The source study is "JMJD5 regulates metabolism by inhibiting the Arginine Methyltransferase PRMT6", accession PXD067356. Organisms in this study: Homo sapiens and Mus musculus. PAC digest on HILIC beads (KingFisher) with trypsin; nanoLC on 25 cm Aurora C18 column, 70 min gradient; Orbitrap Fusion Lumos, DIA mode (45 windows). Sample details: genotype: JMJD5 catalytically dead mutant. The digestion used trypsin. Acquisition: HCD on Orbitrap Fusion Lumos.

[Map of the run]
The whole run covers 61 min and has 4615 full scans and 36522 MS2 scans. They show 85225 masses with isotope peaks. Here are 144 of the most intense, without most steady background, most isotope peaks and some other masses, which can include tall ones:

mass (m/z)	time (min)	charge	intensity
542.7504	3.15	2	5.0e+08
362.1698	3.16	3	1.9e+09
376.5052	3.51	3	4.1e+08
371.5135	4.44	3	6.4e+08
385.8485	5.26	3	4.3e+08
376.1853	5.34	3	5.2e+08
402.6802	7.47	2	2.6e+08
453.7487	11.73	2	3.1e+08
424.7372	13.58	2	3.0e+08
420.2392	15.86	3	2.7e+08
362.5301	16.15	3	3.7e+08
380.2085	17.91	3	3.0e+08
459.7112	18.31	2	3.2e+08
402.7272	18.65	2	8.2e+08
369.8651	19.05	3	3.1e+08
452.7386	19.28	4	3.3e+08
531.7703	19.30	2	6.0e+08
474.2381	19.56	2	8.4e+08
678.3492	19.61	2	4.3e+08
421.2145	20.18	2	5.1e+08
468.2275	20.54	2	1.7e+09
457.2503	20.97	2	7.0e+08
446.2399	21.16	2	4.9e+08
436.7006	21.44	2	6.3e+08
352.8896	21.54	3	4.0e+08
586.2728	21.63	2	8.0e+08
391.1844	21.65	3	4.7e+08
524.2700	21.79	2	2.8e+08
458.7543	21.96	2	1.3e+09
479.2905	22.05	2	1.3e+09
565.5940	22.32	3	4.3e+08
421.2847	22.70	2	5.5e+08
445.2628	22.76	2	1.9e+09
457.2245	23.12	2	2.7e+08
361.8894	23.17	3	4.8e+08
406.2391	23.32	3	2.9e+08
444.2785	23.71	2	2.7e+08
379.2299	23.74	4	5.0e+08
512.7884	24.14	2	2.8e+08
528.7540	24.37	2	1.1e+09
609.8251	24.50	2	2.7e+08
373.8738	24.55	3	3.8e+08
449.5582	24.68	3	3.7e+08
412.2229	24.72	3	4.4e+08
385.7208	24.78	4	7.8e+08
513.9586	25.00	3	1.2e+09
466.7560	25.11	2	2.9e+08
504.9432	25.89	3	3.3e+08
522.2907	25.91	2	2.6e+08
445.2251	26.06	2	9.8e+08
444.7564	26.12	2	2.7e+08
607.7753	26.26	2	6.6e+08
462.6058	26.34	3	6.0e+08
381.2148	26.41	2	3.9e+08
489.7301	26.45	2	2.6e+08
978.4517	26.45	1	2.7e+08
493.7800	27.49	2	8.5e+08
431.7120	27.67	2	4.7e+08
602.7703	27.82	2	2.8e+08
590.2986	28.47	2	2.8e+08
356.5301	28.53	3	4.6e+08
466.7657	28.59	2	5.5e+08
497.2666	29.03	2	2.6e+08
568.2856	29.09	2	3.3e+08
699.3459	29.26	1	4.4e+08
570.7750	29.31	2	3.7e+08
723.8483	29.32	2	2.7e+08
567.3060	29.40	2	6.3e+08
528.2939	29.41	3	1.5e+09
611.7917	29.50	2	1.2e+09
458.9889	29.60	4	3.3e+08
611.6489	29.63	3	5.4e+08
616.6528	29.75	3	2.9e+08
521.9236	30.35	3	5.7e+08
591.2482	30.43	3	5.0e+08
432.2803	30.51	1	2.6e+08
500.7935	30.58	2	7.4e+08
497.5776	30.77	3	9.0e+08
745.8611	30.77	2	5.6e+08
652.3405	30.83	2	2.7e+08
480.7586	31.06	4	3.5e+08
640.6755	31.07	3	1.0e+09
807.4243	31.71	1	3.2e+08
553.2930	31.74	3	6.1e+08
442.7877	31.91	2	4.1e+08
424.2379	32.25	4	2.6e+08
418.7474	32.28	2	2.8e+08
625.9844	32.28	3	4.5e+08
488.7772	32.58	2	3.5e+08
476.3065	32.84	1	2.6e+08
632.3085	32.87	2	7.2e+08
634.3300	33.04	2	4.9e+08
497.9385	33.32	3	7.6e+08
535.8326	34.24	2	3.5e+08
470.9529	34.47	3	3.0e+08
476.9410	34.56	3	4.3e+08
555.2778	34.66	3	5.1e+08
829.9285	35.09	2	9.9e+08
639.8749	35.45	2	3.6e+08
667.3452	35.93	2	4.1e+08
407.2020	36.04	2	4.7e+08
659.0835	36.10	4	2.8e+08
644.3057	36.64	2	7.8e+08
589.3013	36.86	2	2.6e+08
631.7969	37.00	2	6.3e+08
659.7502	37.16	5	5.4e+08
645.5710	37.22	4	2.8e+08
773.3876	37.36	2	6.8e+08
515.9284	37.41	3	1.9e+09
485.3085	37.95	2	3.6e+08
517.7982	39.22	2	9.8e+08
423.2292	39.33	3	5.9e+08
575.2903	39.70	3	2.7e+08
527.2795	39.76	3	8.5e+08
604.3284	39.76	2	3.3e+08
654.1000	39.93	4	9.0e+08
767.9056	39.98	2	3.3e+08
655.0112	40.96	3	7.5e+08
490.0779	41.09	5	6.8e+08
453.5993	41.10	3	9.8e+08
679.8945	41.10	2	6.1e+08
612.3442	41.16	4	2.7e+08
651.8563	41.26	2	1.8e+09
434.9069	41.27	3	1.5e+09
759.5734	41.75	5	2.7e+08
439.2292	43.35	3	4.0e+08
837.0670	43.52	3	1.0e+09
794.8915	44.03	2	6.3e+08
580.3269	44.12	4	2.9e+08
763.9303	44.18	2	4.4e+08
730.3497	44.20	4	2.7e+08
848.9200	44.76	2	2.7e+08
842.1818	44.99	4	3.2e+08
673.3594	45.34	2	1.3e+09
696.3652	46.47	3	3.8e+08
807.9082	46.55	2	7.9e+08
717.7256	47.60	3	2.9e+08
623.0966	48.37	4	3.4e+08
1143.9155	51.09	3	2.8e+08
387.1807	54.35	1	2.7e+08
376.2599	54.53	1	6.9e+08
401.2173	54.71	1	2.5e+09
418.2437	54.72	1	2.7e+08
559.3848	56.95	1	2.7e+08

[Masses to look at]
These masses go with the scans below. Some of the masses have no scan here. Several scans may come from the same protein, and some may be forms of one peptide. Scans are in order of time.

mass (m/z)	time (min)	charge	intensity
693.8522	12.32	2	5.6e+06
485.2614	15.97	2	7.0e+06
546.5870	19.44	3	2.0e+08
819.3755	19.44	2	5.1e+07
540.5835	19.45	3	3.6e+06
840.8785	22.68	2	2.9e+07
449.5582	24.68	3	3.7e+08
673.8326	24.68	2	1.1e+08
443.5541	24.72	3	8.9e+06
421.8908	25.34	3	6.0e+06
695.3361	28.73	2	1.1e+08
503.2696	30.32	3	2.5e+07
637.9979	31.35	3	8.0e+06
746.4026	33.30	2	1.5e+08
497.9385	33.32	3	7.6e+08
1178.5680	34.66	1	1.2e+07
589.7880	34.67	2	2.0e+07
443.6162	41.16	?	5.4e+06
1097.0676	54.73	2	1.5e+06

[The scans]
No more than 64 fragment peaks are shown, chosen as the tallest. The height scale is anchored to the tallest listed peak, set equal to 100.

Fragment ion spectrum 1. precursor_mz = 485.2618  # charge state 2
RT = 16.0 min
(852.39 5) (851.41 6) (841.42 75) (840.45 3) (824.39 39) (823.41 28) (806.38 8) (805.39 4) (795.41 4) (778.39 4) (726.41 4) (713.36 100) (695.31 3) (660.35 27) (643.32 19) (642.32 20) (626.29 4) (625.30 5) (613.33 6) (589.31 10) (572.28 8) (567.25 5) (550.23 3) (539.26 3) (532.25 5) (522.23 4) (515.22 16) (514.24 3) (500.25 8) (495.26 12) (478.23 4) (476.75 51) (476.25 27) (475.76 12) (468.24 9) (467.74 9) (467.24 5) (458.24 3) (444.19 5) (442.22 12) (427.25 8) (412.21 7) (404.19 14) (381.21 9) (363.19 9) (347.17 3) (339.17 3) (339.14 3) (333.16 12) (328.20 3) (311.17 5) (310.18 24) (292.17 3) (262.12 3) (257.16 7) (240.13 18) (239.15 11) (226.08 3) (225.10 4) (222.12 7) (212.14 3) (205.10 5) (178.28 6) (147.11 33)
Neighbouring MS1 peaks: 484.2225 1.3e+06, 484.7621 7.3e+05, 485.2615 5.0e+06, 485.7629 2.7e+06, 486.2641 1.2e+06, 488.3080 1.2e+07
Labelled peaks:
| m/z | ion |
|---|---|
| 147.11 | y1 |
| 310.18 | y2 |
| 381.21 | y3 |
| 495.26 | y4 |
| 642.32 | y5 |
| 713.36 | y6 |
| 841.42 | y7 |
| 257.16 | b2 |
| 328.20 | b3 |
| 589.31 | b5 |
| 660.35 | b6 |
| 823.41 | b7 |
| 412.21 | b7++ |
| 292.17 | y2-H2O |
| 478.23 | y4-NH3 |
| 625.30 | y5-NH3 |
| 824.39 | y7-NH3 |
| 239.15 | b2-H2O |
| 240.13 | b2-NH3 |
| 311.17 | b3-NH3 |
| 458.24 | b4-NH3 |
| 572.28 | b5-NH3 |
| 643.32 | b6-NH3 |
| 805.39 | b7-H2O |
| 806.38 | b7-NH3 |
| 795.41 | a7 |
| 476.25 | parent-H2O++ |
| 476.75 | parent-NH3++ |
| 262.12 | internal FN |
| 333.16 | internal AFN |
| 347.17 | internal QAF |
| 404.19 | internal AFNA |
Sequence: KQAFNAYK
Confidence in the match: 99%
Protein: Pre-mRNA-processing factor 40 homolog A (PRPF40A, O75400) (or a close relative)

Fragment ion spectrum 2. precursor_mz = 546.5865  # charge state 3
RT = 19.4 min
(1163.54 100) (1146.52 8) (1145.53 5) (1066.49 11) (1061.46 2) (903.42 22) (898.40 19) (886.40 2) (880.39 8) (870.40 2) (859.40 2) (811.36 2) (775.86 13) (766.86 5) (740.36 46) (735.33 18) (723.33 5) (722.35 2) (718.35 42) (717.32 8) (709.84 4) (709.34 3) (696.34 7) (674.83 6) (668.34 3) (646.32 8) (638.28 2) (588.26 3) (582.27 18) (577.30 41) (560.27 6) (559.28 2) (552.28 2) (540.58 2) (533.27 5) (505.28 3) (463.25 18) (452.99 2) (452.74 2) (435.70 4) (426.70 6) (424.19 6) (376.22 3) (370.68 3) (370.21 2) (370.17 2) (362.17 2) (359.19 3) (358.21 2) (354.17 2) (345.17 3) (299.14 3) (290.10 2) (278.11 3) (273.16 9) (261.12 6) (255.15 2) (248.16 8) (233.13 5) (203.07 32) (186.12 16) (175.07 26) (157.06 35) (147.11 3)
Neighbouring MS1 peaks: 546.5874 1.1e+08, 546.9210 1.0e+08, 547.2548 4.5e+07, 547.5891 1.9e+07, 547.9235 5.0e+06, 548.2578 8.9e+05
Labelled peaks:
| m/z | ion |
|---|---|
| 147.11 | y1 |
| 248.16 | y2 |
| 376.22 | y3 |
| 463.25 | y4 |
| 577.30 | y5 |
| 740.36 | y6 |
| 370.68 | y6++ |
| 903.42 | y7 |
| 1066.49 | y8 |
| 1163.54 | y9 |
| 582.27 | y9++ |
| 646.32 | y10++ |
| 674.83 | y11++ |
| 718.35 | y12++ |
| 775.86 | y13++ |
| 203.07 | b2 |
| 290.10 | b3 |
| 735.33 | b7 |
| 898.40 | b8 |
| 1061.46 | b9 |
| 358.21 | y3-H2O |
| 359.19 | y3-NH3 |
| 559.28 | y5-H2O |
| 560.27 | y5-NH3 |
| 722.35 | y6-H2O |
| 723.33 | y6-NH3 |
| 362.17 | y6-NH3++ |
| 886.40 | y7-NH3 |
| 1145.53 | y9-H2O |
| 1146.52 | y9-NH3 |
| 709.34 | y12-H2O++ |
| 709.84 | y12-NH3++ |
| 766.86 | y13-H2O++ |
| 717.32 | b7-H2O |
| 880.39 | b8-H2O |
| 175.07 | a2 |
| 870.40 | a8 |
| 540.58 | parent-H2O+++ |
| 186.12 | internal GK |
| 233.13 | internal PY-CO |
| 255.15 | internal SGK-H2O |
| 261.12 | internal PY |
| 273.16 | internal SGK |
| 278.11 | internal YN |
| 370.21 | internal SGKP |
| 424.19 | internal PYY |
| 552.28 | internal KPYY |
Sequence: SDSGKPYYYNSQTK
Confidence in the match: 99%
Protein: Pre-mRNA-processing factor 40 homolog A (PRPF40A, O75400)

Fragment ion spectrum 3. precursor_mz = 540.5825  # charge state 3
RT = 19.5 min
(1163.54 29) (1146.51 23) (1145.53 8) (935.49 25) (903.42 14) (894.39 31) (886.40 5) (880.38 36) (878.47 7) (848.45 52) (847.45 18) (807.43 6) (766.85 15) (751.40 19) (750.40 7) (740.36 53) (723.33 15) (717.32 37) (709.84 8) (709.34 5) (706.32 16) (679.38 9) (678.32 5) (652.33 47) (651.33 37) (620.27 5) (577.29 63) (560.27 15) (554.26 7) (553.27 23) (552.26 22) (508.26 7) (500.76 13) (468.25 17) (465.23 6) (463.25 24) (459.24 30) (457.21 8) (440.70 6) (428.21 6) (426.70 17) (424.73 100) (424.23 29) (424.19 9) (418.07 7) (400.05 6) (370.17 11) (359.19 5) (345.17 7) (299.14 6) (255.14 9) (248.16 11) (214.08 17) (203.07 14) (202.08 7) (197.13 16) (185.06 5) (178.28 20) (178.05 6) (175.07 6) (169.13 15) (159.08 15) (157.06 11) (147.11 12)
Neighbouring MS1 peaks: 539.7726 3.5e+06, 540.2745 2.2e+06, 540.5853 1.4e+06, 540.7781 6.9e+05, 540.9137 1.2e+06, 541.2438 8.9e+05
Compared with scan 2, the neutral mass is about 18.01 Da lighter. Recurring here: that scan's b2, y1, y2, y4, y5, y6, y7 and y9. Shifted by that mass, divided by the ion's charge: scan 2's b7 to 717.32, b8 to 880.38, y12++ to 709.34, y13++ to 766.85.
Labelled peaks:
| m/z | ion |
|---|---|
| 147.11 | y1 |
| 248.16 | y2 |
| 463.25 | y4 |
| 577.29 | y5 |
| 740.36 | y6 |
| 903.42 | y7 |
| 1163.54 | y9 |
| 709.34 | y12++ |
| 766.85 | y13++ |
| 203.07 | b2 |
| 457.21 | b5 |
| 554.26 | b6 |
| 717.32 | b7 |
| 880.38 | b8 |
| 440.70 | b8++ |
| 359.19 | y3-NH3 |
| 560.27 | y5-NH3 |
| 723.33 | y6-NH3 |
| 886.40 | y7-NH3 |
| 1145.53 | y9-H2O |
| 1146.51 | y9-NH3 |
| 185.06 | b2-H2O |
| 175.07 | a2 |
| 255.14 | internal S[Dehydrated]GK |
| 370.17 | internal DS[Dehydrated]GK |
| 424.19 | internal PYY |
Sequence: SDS[Dehydrated]GKPYYYNSQTK
Confidence in the match: 85%
Also possible: none of these, 15%
Protein: Pre-mRNA-processing factor 40 homolog A (PRPF40A, O75400)

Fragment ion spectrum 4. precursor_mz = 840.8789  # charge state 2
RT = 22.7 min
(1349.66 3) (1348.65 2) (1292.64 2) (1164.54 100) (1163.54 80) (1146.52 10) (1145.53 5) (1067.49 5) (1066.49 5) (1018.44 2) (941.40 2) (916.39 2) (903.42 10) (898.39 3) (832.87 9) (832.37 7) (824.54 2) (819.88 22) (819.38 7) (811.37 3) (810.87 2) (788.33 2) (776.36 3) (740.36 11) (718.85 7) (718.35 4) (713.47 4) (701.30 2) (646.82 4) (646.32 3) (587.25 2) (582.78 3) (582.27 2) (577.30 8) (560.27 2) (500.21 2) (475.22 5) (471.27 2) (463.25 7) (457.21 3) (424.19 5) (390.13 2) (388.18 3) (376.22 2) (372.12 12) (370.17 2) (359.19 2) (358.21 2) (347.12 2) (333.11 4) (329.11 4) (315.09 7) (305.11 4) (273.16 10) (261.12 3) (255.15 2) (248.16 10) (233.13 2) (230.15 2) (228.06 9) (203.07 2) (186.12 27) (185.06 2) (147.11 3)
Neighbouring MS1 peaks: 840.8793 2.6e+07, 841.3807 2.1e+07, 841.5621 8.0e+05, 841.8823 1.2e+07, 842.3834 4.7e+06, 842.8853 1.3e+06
Relative to scan 2, the neutral mass is about 43.01 Da heavier. The peaks in common include that scan's y5, y6, y7, y8, y9, y9++, y10++ and y12++. Moved by the same mass: that scan's b3 to 333.11, b8 to 941.40.
Labelled peaks:
| m/z | ion |
|---|---|
| 147.11 | y1 |
| 248.16 | y2 |
| 376.22 | y3 |
| 463.25 | y4 |
| 577.30 | y5 |
| 740.36 | y6 |
| 903.42 | y7 |
| 1066.49 | y8 |
| 1163.54 | y9 |
| 582.27 | y9++ |
| 646.32 | y10++ |
| 1348.65 | y11 |
| 718.35 | y12++ |
| 333.11 | b3 |
| 390.13 | b4 |
| 941.40 | b8 |
| 230.15 | y2-H2O |
| 358.21 | y3-H2O |
| 359.19 | y3-NH3 |
| 560.27 | y5-NH3 |
| 1145.53 | y9-H2O |
| 1146.52 | y9-NH3 |
| 228.06 | b2-H2O |
| 315.09 | b3-H2O |
| 372.12 | b4-H2O |
| 500.21 | b5-H2O |
| 305.11 | a3 |
| 832.37 | parent-NH3++ |
| 185.06 | internal DS-H2O |
| 186.12 | internal GK |
| 203.07 | internal DS |
| 233.13 | internal PY-CO |
| 255.15 | internal SGK-H2O |
| 261.12 | internal PY |
| 273.16 | internal SGK |
| 388.18 | internal DSGK |
| 424.19 | internal PYY |
| 587.25 | internal PYYY |
| 701.30 | internal PYYYN |
| 788.33 | internal PYYYNS |
| 582.78 | y9++ isotope |
| 646.82 | y10++ isotope |
| 832.87 | parent-NH3++ isotope |
| 1067.49 | y8 isotope |
| 1164.54 | y9 isotope |
Sequence: [Carbamyl]-SDSGKPYYYNSQTK
Confidence in the match: 90%
Protein: Pre-mRNA-processing factor 40 homolog A (PRPF40A, O75400)

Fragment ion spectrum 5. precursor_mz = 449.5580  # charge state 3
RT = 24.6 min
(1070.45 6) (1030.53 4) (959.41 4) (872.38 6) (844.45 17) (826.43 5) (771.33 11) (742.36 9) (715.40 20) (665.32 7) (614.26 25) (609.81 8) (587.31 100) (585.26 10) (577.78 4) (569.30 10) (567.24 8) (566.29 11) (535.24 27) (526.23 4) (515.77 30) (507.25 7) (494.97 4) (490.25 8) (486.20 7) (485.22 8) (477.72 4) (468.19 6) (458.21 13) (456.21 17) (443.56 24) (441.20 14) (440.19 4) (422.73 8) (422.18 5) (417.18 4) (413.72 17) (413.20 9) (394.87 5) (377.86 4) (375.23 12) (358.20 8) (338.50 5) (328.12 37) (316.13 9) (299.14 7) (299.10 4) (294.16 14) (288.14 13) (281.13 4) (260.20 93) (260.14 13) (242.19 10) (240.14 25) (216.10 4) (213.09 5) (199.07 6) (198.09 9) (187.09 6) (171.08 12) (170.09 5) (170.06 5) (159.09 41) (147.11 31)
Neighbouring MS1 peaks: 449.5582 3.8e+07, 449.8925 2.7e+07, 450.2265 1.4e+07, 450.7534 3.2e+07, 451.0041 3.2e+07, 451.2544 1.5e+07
Labelled peaks:
| m/z | ion |
|---|---|
| 147.11 | y1 |
| 260.20 | y2 |
| 375.23 | y3 |
| 490.25 | y4 |
| 587.31 | y5 |
| 294.16 | y5++ |
| 715.40 | y6 |
| 358.20 | y6++ |
| 844.45 | y7 |
| 422.73 | y7++ |
| 1030.53 | y8 |
| 515.77 | y8++ |
| 566.29 | y9++ |
| 377.86 | y9+++ |
| 609.81 | y10++ |
| 216.10 | b2 |
| 242.19 | y2-H2O |
| 569.30 | y5-H2O |
| 826.43 | y7-H2O |
| 413.72 | y7-H2O++ |
| 507.25 | y8-NH3++ |
| 198.09 | b2-H2O |
| 199.07 | b2-NH3 |
| 299.14 | b3-H2O |
| 485.22 | b4-H2O |
| 486.20 | b4-NH3 |
| 614.26 | b5-H2O |
| 742.36 | b6-H2O |
| 477.72 | b8-H2O++ |
| 1070.45 | b9-NH3 |
| 535.24 | b9-H2O++ |
| 443.56 | parent-H2O+++ |
| 213.09 | internal PD |
| 260.14 | internal TW-CO |
| 288.14 | internal TW |
| 316.13 | internal WE |
| 328.12 | internal PDD |
| 417.18 | internal TWE |
| 441.20 | internal PDDL |
| 456.21 | internal KPDD |
| 159.09 | Imm-W |
Sequence: QSTWEKPDDLK
Confidence in the match: 99%
Protein: Pre-mRNA-processing factor 40 homolog A (PRPF40A, O75400)

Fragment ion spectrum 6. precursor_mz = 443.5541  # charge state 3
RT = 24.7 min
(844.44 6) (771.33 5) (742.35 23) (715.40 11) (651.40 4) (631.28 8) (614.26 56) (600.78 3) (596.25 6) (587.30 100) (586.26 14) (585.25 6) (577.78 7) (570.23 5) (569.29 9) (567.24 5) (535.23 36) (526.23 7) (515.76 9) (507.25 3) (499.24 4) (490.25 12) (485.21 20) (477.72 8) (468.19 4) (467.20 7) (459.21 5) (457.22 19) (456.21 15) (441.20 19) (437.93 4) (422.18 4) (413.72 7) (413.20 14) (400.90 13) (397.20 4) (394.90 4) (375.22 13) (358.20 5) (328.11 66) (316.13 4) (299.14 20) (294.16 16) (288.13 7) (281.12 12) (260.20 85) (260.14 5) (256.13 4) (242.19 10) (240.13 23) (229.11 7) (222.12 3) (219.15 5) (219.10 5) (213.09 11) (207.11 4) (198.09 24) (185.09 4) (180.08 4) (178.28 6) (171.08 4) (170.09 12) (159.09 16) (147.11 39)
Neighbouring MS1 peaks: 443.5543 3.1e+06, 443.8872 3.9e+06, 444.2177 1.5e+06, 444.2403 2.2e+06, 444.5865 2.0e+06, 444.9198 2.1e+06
Against scan 5, the neutral mass is about 18.01 Da lighter. Shared peaks include scan 5's y3, y4, y5, y5++, y6, y6++, y7 and y8++. Moved by the same mass: that scan's b2 to 198.09.
Labelled peaks:
| m/z | ion |
|---|---|
| 147.11 | y1 |
| 260.20 | y2 |
| 375.22 | y3 |
| 490.25 | y4 |
| 587.30 | y5 |
| 294.16 | y5++ |
| 715.40 | y6 |
| 358.20 | y6++ |
| 844.44 | y7 |
| 515.76 | y8++ |
| 198.09 | b2 |
| 299.14 | b3 |
| 485.21 | b4 |
| 614.26 | b5 |
| 742.35 | b6 |
| 477.72 | b8++ |
| 535.23 | b9++ |
| 242.19 | y2-H2O |
| 569.29 | y5-H2O |
| 413.72 | y7-H2O++ |
| 507.25 | y8-NH3++ |
| 180.08 | b2-H2O |
| 281.12 | b3-H2O |
| 467.20 | b4-H2O |
| 468.19 | b4-NH3 |
| 596.25 | b5-H2O |
| 526.23 | b9-H2O++ |
| 170.09 | a2 |
| 457.22 | a4 |
| 586.26 | a5 |
| 171.08 | internal S[Dehydrated]T |
| 185.09 | internal PD-CO |
| 213.09 | internal PD |
| 260.14 | internal TW-CO |
| 288.13 | internal TW |
| 316.13 | internal WE |
| 328.11 | internal PDD |
| 441.20 | internal PDDL |
| 456.21 | internal KPDD |
| 159.09 | Imm-W |
Sequence: QS[Dehydrated]TWEKPDDLK
Confidence in the match: 75%
Also possible: QST[Dehydrated]WEKPDDLK, 15%
Too few site-determining ions to place the modification firmly.
Protein: Pre-mRNA-processing factor 40 homolog A (PRPF40A, O75400)

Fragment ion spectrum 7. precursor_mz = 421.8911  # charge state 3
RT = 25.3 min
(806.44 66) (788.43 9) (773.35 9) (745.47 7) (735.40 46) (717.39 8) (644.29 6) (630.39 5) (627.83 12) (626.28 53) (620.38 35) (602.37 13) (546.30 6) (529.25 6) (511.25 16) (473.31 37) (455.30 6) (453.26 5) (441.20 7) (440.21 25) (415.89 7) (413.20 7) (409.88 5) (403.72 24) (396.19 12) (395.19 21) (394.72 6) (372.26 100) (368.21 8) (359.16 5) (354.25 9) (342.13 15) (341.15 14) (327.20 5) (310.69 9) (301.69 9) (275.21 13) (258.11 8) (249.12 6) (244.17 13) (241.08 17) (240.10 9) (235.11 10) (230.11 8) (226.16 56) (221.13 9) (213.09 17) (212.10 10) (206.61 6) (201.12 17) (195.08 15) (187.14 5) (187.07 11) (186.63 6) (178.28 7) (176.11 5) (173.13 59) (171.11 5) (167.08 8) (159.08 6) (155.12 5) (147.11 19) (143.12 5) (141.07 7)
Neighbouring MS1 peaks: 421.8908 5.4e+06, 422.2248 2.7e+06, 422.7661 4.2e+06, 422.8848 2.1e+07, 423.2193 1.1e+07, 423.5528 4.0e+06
Labelled peaks:
| m/z | ion |
|---|---|
| 147.11 | y1 |
| 275.21 | y2 |
| 372.26 | y3 |
| 186.63 | y3++ |
| 473.31 | y4 |
| 620.38 | y5 |
| 310.69 | y5++ |
| 735.40 | y6 |
| 368.21 | y6++ |
| 806.44 | y7 |
| 403.72 | y7++ |
| 453.26 | y8++ |
| 258.11 | b2 |
| 359.16 | b3 |
| 644.29 | b6 |
| 354.25 | y3-H2O |
| 455.30 | y4-H2O |
| 602.37 | y5-H2O |
| 301.69 | y5-H2O++ |
| 717.39 | y6-H2O |
| 788.43 | y7-H2O |
| 394.72 | y7-H2O++ |
| 240.10 | b2-H2O |
| 241.08 | b2-NH3 |
| 341.15 | b3-H2O |
| 342.13 | b3-NH3 |
| 440.21 | b4-H2O |
| 441.20 | b4-NH3 |
| 511.25 | b5-H2O |
| 626.28 | b6-H2O |
| 773.35 | b7-H2O |
| 230.11 | a2 |
| 415.89 | parent-H2O+++ |
| 143.12 | internal VA-CO |
| 159.08 | internal AD-CO |
| 171.11 | internal VA |
| 173.13 | internal TV-CO |
| 187.07 | internal AD |
| 201.12 | internal TV |
| 221.13 | internal FT-CO |
| 226.16 | internal PK |
| 249.12 | internal FT |
| 327.20 | internal TPK |
Sequence: QETVADFTPKK
Confidence in the match: 99%
Protein: Pre-mRNA-processing factor 40 homolog A (PRPF40A, O75400)

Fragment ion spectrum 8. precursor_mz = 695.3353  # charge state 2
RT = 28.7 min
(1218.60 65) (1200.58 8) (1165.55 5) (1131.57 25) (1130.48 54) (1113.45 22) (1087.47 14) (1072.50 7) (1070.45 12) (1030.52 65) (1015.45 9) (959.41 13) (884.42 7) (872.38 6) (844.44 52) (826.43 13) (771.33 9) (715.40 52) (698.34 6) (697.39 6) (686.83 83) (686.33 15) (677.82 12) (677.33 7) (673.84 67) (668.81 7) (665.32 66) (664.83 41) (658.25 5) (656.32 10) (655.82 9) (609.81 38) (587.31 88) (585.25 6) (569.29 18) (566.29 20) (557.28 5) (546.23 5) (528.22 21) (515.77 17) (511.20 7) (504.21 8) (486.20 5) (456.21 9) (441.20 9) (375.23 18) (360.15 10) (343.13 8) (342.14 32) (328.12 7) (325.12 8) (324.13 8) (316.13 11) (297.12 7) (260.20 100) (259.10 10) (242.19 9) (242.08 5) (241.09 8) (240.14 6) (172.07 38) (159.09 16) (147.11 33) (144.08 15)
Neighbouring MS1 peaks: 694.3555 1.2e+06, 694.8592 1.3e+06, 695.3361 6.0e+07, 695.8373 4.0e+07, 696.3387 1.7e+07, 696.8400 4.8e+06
Compared with scan 5, the neutral mass is about 43.00 Da heavier. The peaks in common include scan 5's y3, y5, y6, y7, y8, y8++, y9++ and y10++. Shifted by that mass: that scan's b2 to 259.10.
Labelled peaks:
| m/z | ion |
|---|---|
| 147.11 | y1 |
| 260.20 | y2 |
| 375.23 | y3 |
| 587.31 | y5 |
| 715.40 | y6 |
| 844.44 | y7 |
| 1030.52 | y8 |
| 515.77 | y8++ |
| 1131.57 | y9 |
| 566.29 | y9++ |
| 1218.60 | y10 |
| 609.81 | y10++ |
| 172.07 | b1 |
| 259.10 | b2 |
| 360.15 | b3 |
| 546.23 | b4 |
| 1015.45 | b8 |
| 1130.48 | b9 |
| 242.19 | y2-H2O |
| 569.29 | y5-H2O |
| 697.39 | y6-H2O |
| 826.43 | y7-H2O |
| 557.28 | y9-H2O++ |
| 241.09 | b2-H2O |
| 242.08 | b2-NH3 |
| 342.14 | b3-H2O |
| 343.13 | b3-NH3 |
| 528.22 | b4-H2O |
| 658.25 | b5-NH3 |
| 1113.45 | b9-NH3 |
| 144.08 | a1 |
| 686.33 | parent-H2O++ |
| 686.83 | parent-NH3++ |
| 316.13 | internal WE |
| 328.12 | internal PDD |
| 441.20 | internal PDDL |
| 456.21 | internal KPDD |
| 504.21 | internal STWE |
| 159.09 | Imm-W |
Sequence: [Carbamyl]-QSTWEKPDDLK
Confidence in the match: 85%
Also possible: none of these, 15%
Protein: Pre-mRNA-processing factor 40 homolog A (PRPF40A, O75400)

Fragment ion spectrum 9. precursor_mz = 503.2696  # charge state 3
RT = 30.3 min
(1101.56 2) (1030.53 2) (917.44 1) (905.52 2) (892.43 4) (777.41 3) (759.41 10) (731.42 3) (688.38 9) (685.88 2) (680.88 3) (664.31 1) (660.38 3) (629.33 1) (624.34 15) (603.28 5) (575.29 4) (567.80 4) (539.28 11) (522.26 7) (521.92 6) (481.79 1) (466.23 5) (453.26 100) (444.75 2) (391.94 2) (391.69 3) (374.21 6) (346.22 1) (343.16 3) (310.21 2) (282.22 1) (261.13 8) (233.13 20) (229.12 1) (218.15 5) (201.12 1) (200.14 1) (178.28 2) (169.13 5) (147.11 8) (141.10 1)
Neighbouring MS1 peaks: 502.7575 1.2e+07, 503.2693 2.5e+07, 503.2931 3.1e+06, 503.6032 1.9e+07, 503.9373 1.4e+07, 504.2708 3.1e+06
Labelled peaks:
| m/z | ion |
|---|---|
| 147.11 | y1 |
| 218.15 | y2 |
| 905.52 | y8 |
| 453.26 | y8++ |
| 567.80 | y10++ |
| 624.34 | y11++ |
| 680.88 | y12++ |
| 261.13 | b2 |
| 374.21 | b3 |
| 603.28 | b5 |
| 200.14 | y2-H2O |
| 201.12 | y2-NH3 |
| 444.75 | y8-NH3++ |
| 310.21 | b3-CH4SO |
| 539.28 | b5-CH4SO |
| 233.13 | a2 |
| 346.22 | a3 |
| 343.16 | internal IND |
| 575.29 | internal PRYSA |
| 688.38 | internal PRYSAL |
Sequence: M[Oxidation]IINDPRYSALAK
Confidence in the match: 99%
Protein: Pre-mRNA-processing factor 40 homolog A (PRPF40A, O75400)

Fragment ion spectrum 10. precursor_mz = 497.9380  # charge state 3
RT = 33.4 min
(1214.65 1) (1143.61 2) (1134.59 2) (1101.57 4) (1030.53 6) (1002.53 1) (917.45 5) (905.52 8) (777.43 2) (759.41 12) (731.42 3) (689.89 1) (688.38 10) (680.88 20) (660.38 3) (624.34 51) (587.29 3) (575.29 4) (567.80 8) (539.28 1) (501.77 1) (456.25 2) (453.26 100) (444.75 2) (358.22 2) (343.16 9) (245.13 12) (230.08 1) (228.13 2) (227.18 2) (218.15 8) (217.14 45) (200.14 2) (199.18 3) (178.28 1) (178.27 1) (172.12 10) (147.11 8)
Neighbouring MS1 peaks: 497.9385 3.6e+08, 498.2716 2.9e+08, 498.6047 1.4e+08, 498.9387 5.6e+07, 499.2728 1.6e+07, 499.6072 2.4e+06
Compared with scan 9, this peptide measures about 15.99 Da lighter. The peaks in common include scan 9's y1, y2, y8, y8++, y10++, y11++ and y12++. Shifted by that mass: scan 9's b2 to 245.13, b3 to 358.22, b5 to 587.29.
Labelled peaks:
| m/z | ion |
|---|---|
| 147.11 | y1 |
| 218.15 | y2 |
| 905.52 | y8 |
| 453.26 | y8++ |
| 1134.59 | y10 |
| 567.80 | y10++ |
| 624.34 | y11++ |
| 680.88 | y12++ |
| 245.13 | b2 |
| 358.22 | b3 |
| 587.29 | b5 |
| 200.14 | y2-H2O |
| 444.75 | y8-NH3++ |
| 1002.53 | y9-H2O |
| 501.77 | y9-H2O++ |
| 217.14 | a2 |
| 199.18 | internal II-CO |
| 227.18 | internal II |
| 228.13 | internal IN |
| 230.08 | internal ND |
| 343.16 | internal IND |
| 456.25 | internal IIND |
| 575.29 | internal PRYSA |
| 688.38 | internal PRYSAL |
Sequence: MIINDPRYSALAK
Confidence in the match: 99%
Protein: Pre-mRNA-processing factor 40 homolog A (PRPF40A, O75400)

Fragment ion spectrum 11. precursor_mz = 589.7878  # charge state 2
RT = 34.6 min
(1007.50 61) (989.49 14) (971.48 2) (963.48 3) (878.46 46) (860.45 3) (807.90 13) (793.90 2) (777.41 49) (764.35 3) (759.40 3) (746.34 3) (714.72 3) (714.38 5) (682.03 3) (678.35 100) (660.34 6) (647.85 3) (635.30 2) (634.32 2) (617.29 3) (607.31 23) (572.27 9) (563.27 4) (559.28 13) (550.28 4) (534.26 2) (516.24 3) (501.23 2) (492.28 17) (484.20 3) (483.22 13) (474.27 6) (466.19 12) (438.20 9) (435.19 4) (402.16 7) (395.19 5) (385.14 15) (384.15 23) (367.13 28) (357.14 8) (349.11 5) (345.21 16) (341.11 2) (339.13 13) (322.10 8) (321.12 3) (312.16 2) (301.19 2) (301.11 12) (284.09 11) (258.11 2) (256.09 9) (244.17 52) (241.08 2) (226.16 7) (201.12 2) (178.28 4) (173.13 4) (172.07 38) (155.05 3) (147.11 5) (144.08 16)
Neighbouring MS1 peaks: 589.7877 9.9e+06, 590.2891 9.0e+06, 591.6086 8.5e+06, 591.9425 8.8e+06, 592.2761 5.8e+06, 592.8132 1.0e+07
Labelled peaks:
| m/z | ion |
|---|---|
| 147.11 | y1 |
| 244.17 | y2 |
| 345.21 | y3 |
| 492.28 | y4 |
| 607.31 | y5 |
| 678.35 | y6 |
| 777.41 | y7 |
| 878.46 | y8 |
| 1007.50 | y9 |
| 172.07 | b1 |
| 301.11 | b2 |
| 402.16 | b3 |
| 501.23 | b4 |
| 572.27 | b5 |
| 226.16 | y2-H2O |
| 474.27 | y4-H2O |
| 660.34 | y6-H2O |
| 759.40 | y7-H2O |
| 860.45 | y8-H2O |
| 989.49 | y9-H2O |
| 284.09 | b2-NH3 |
| 384.15 | b3-H2O |
| 385.14 | b3-NH3 |
| 483.22 | b4-H2O |
| 484.20 | b4-NH3 |
| 144.08 | a1 |
| 173.13 | internal TV-CO |
| 201.12 | internal TV |
| 435.19 | internal ADFT |
Sequence: [Carbamyl]-QETVADFTPK
Confidence in the match: 85%
Also possible: none of these, 15%
Protein: Pre-mRNA-processing factor 40 homolog A (PRPF40A, O75400)

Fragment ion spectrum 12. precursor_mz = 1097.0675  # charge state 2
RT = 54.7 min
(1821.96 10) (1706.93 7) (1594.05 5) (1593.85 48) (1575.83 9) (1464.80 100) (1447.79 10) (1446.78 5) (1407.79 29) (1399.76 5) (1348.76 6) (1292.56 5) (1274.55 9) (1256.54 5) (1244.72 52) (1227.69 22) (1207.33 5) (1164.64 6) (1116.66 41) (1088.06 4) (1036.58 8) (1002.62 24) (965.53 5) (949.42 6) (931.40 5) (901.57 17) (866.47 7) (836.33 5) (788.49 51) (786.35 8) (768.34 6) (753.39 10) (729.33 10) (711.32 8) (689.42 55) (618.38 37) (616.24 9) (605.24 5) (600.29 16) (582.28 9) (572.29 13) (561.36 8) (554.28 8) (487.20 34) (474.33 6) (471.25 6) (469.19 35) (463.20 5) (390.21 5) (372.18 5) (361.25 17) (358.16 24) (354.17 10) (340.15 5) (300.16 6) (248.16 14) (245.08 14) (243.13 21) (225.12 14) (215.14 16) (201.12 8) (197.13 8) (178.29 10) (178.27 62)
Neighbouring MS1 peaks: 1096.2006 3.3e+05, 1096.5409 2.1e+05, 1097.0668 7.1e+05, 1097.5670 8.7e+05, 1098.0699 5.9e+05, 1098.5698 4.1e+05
Labelled peaks:
| m/z | ion |
|---|---|
| 248.16 | y2 |
| 361.25 | y3 |
| 474.33 | y4 |
| 561.36 | y5 |
| 618.38 | y6 |
| 689.42 | y7 |
| 788.49 | y8 |
| 901.57 | y9 |
| 1002.62 | y10 |
| 1116.66 | y11 |
| 1244.72 | y12 |
| 1407.79 | y13 |
| 1464.80 | y14 |
| 1593.85 | y15 |
| 1706.93 | y16 |
| 1821.96 | y17 |
| 243.13 | b2 |
| 372.18 | b3 |
| 487.20 | b4 |
| 600.29 | b5 |
| 729.33 | b6 |
| 786.35 | b7 |
| 949.42 | b8 |
| 1292.56 | b11 |
| 1227.69 | y12-NH3 |
| 1446.78 | y14-H2O |
| 1447.79 | y14-NH3 |
| 1575.83 | y15-H2O |
| 225.12 | b2-H2O |
| 354.17 | b3-H2O |
| 469.19 | b4-H2O |
| 582.28 | b5-H2O |
| 711.32 | b6-H2O |
| 768.34 | b7-H2O |
| 931.40 | b8-H2O |
| 1274.55 | b11-H2O |
| 215.14 | a2 |
| 572.29 | a5 |
| 1088.06 | parent-H2O++ |
| 201.12 | internal SL |
| 245.08 | internal ED |
| 300.16 | internal LEG |
| 340.15 | internal LED-H2O |
| 358.16 | internal LED |
| 463.20 | internal GYQN |
| 471.25 | internal LEDL |
Sequence: ELEDLEGYQNTIVAGSLITK
Confidence in the match: 99%
Protein: Pre-mRNA-processing factor 40 homolog A (PRPF40A, O75400)

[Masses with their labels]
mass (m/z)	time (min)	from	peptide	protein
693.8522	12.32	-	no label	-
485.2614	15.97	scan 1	KQAFNAYK	PRPF40A (or a close relative)
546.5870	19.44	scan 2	SDSGKPYYYNSQTK	PRPF40A
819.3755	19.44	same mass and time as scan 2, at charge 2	SDSGKPYYYNSQTK	PRPF40A
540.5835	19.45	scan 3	SDS[Dehydrated]GKPYYYNSQTK	PRPF40A
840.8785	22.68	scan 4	[Carbamyl]-SDSGKPYYYNSQTK	PRPF40A
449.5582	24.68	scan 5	QSTWEKPDDLK	PRPF40A
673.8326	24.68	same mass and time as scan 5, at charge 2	QSTWEKPDDLK	PRPF40A
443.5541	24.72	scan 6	QS[Dehydrated]TWEKPDDLK (site uncertain)	PRPF40A
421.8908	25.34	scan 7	QETVADFTPKK	PRPF40A
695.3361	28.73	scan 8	[Carbamyl]-QSTWEKPDDLK	PRPF40A
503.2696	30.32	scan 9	M[Oxidation]IINDPRYSALAK	PRPF40A
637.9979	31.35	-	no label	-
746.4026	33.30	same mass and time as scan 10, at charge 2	MIINDPRYSALAK	PRPF40A
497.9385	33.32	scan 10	MIINDPRYSALAK	PRPF40A
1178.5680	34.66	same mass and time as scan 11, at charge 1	[Carbamyl]-QETVADFTPK	PRPF40A
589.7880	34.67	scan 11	[Carbamyl]-QETVADFTPK	PRPF40A
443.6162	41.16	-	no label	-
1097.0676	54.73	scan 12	ELEDLEGYQNTIVAGSLITK	PRPF40A

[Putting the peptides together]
- Scans 1, 2, 3, 4, 5, 6, 7, 8, 9, 10, 11 and 12: 7 peptides of Pre-mRNA-processing factor 40 homolog A (PRPF40A, O75400). These scans cover residues 165-175, 192-205, 214-233, 366-376, 421-433 and 438-445 of its 957 residues. 1 of the peptides could also come from a close relative.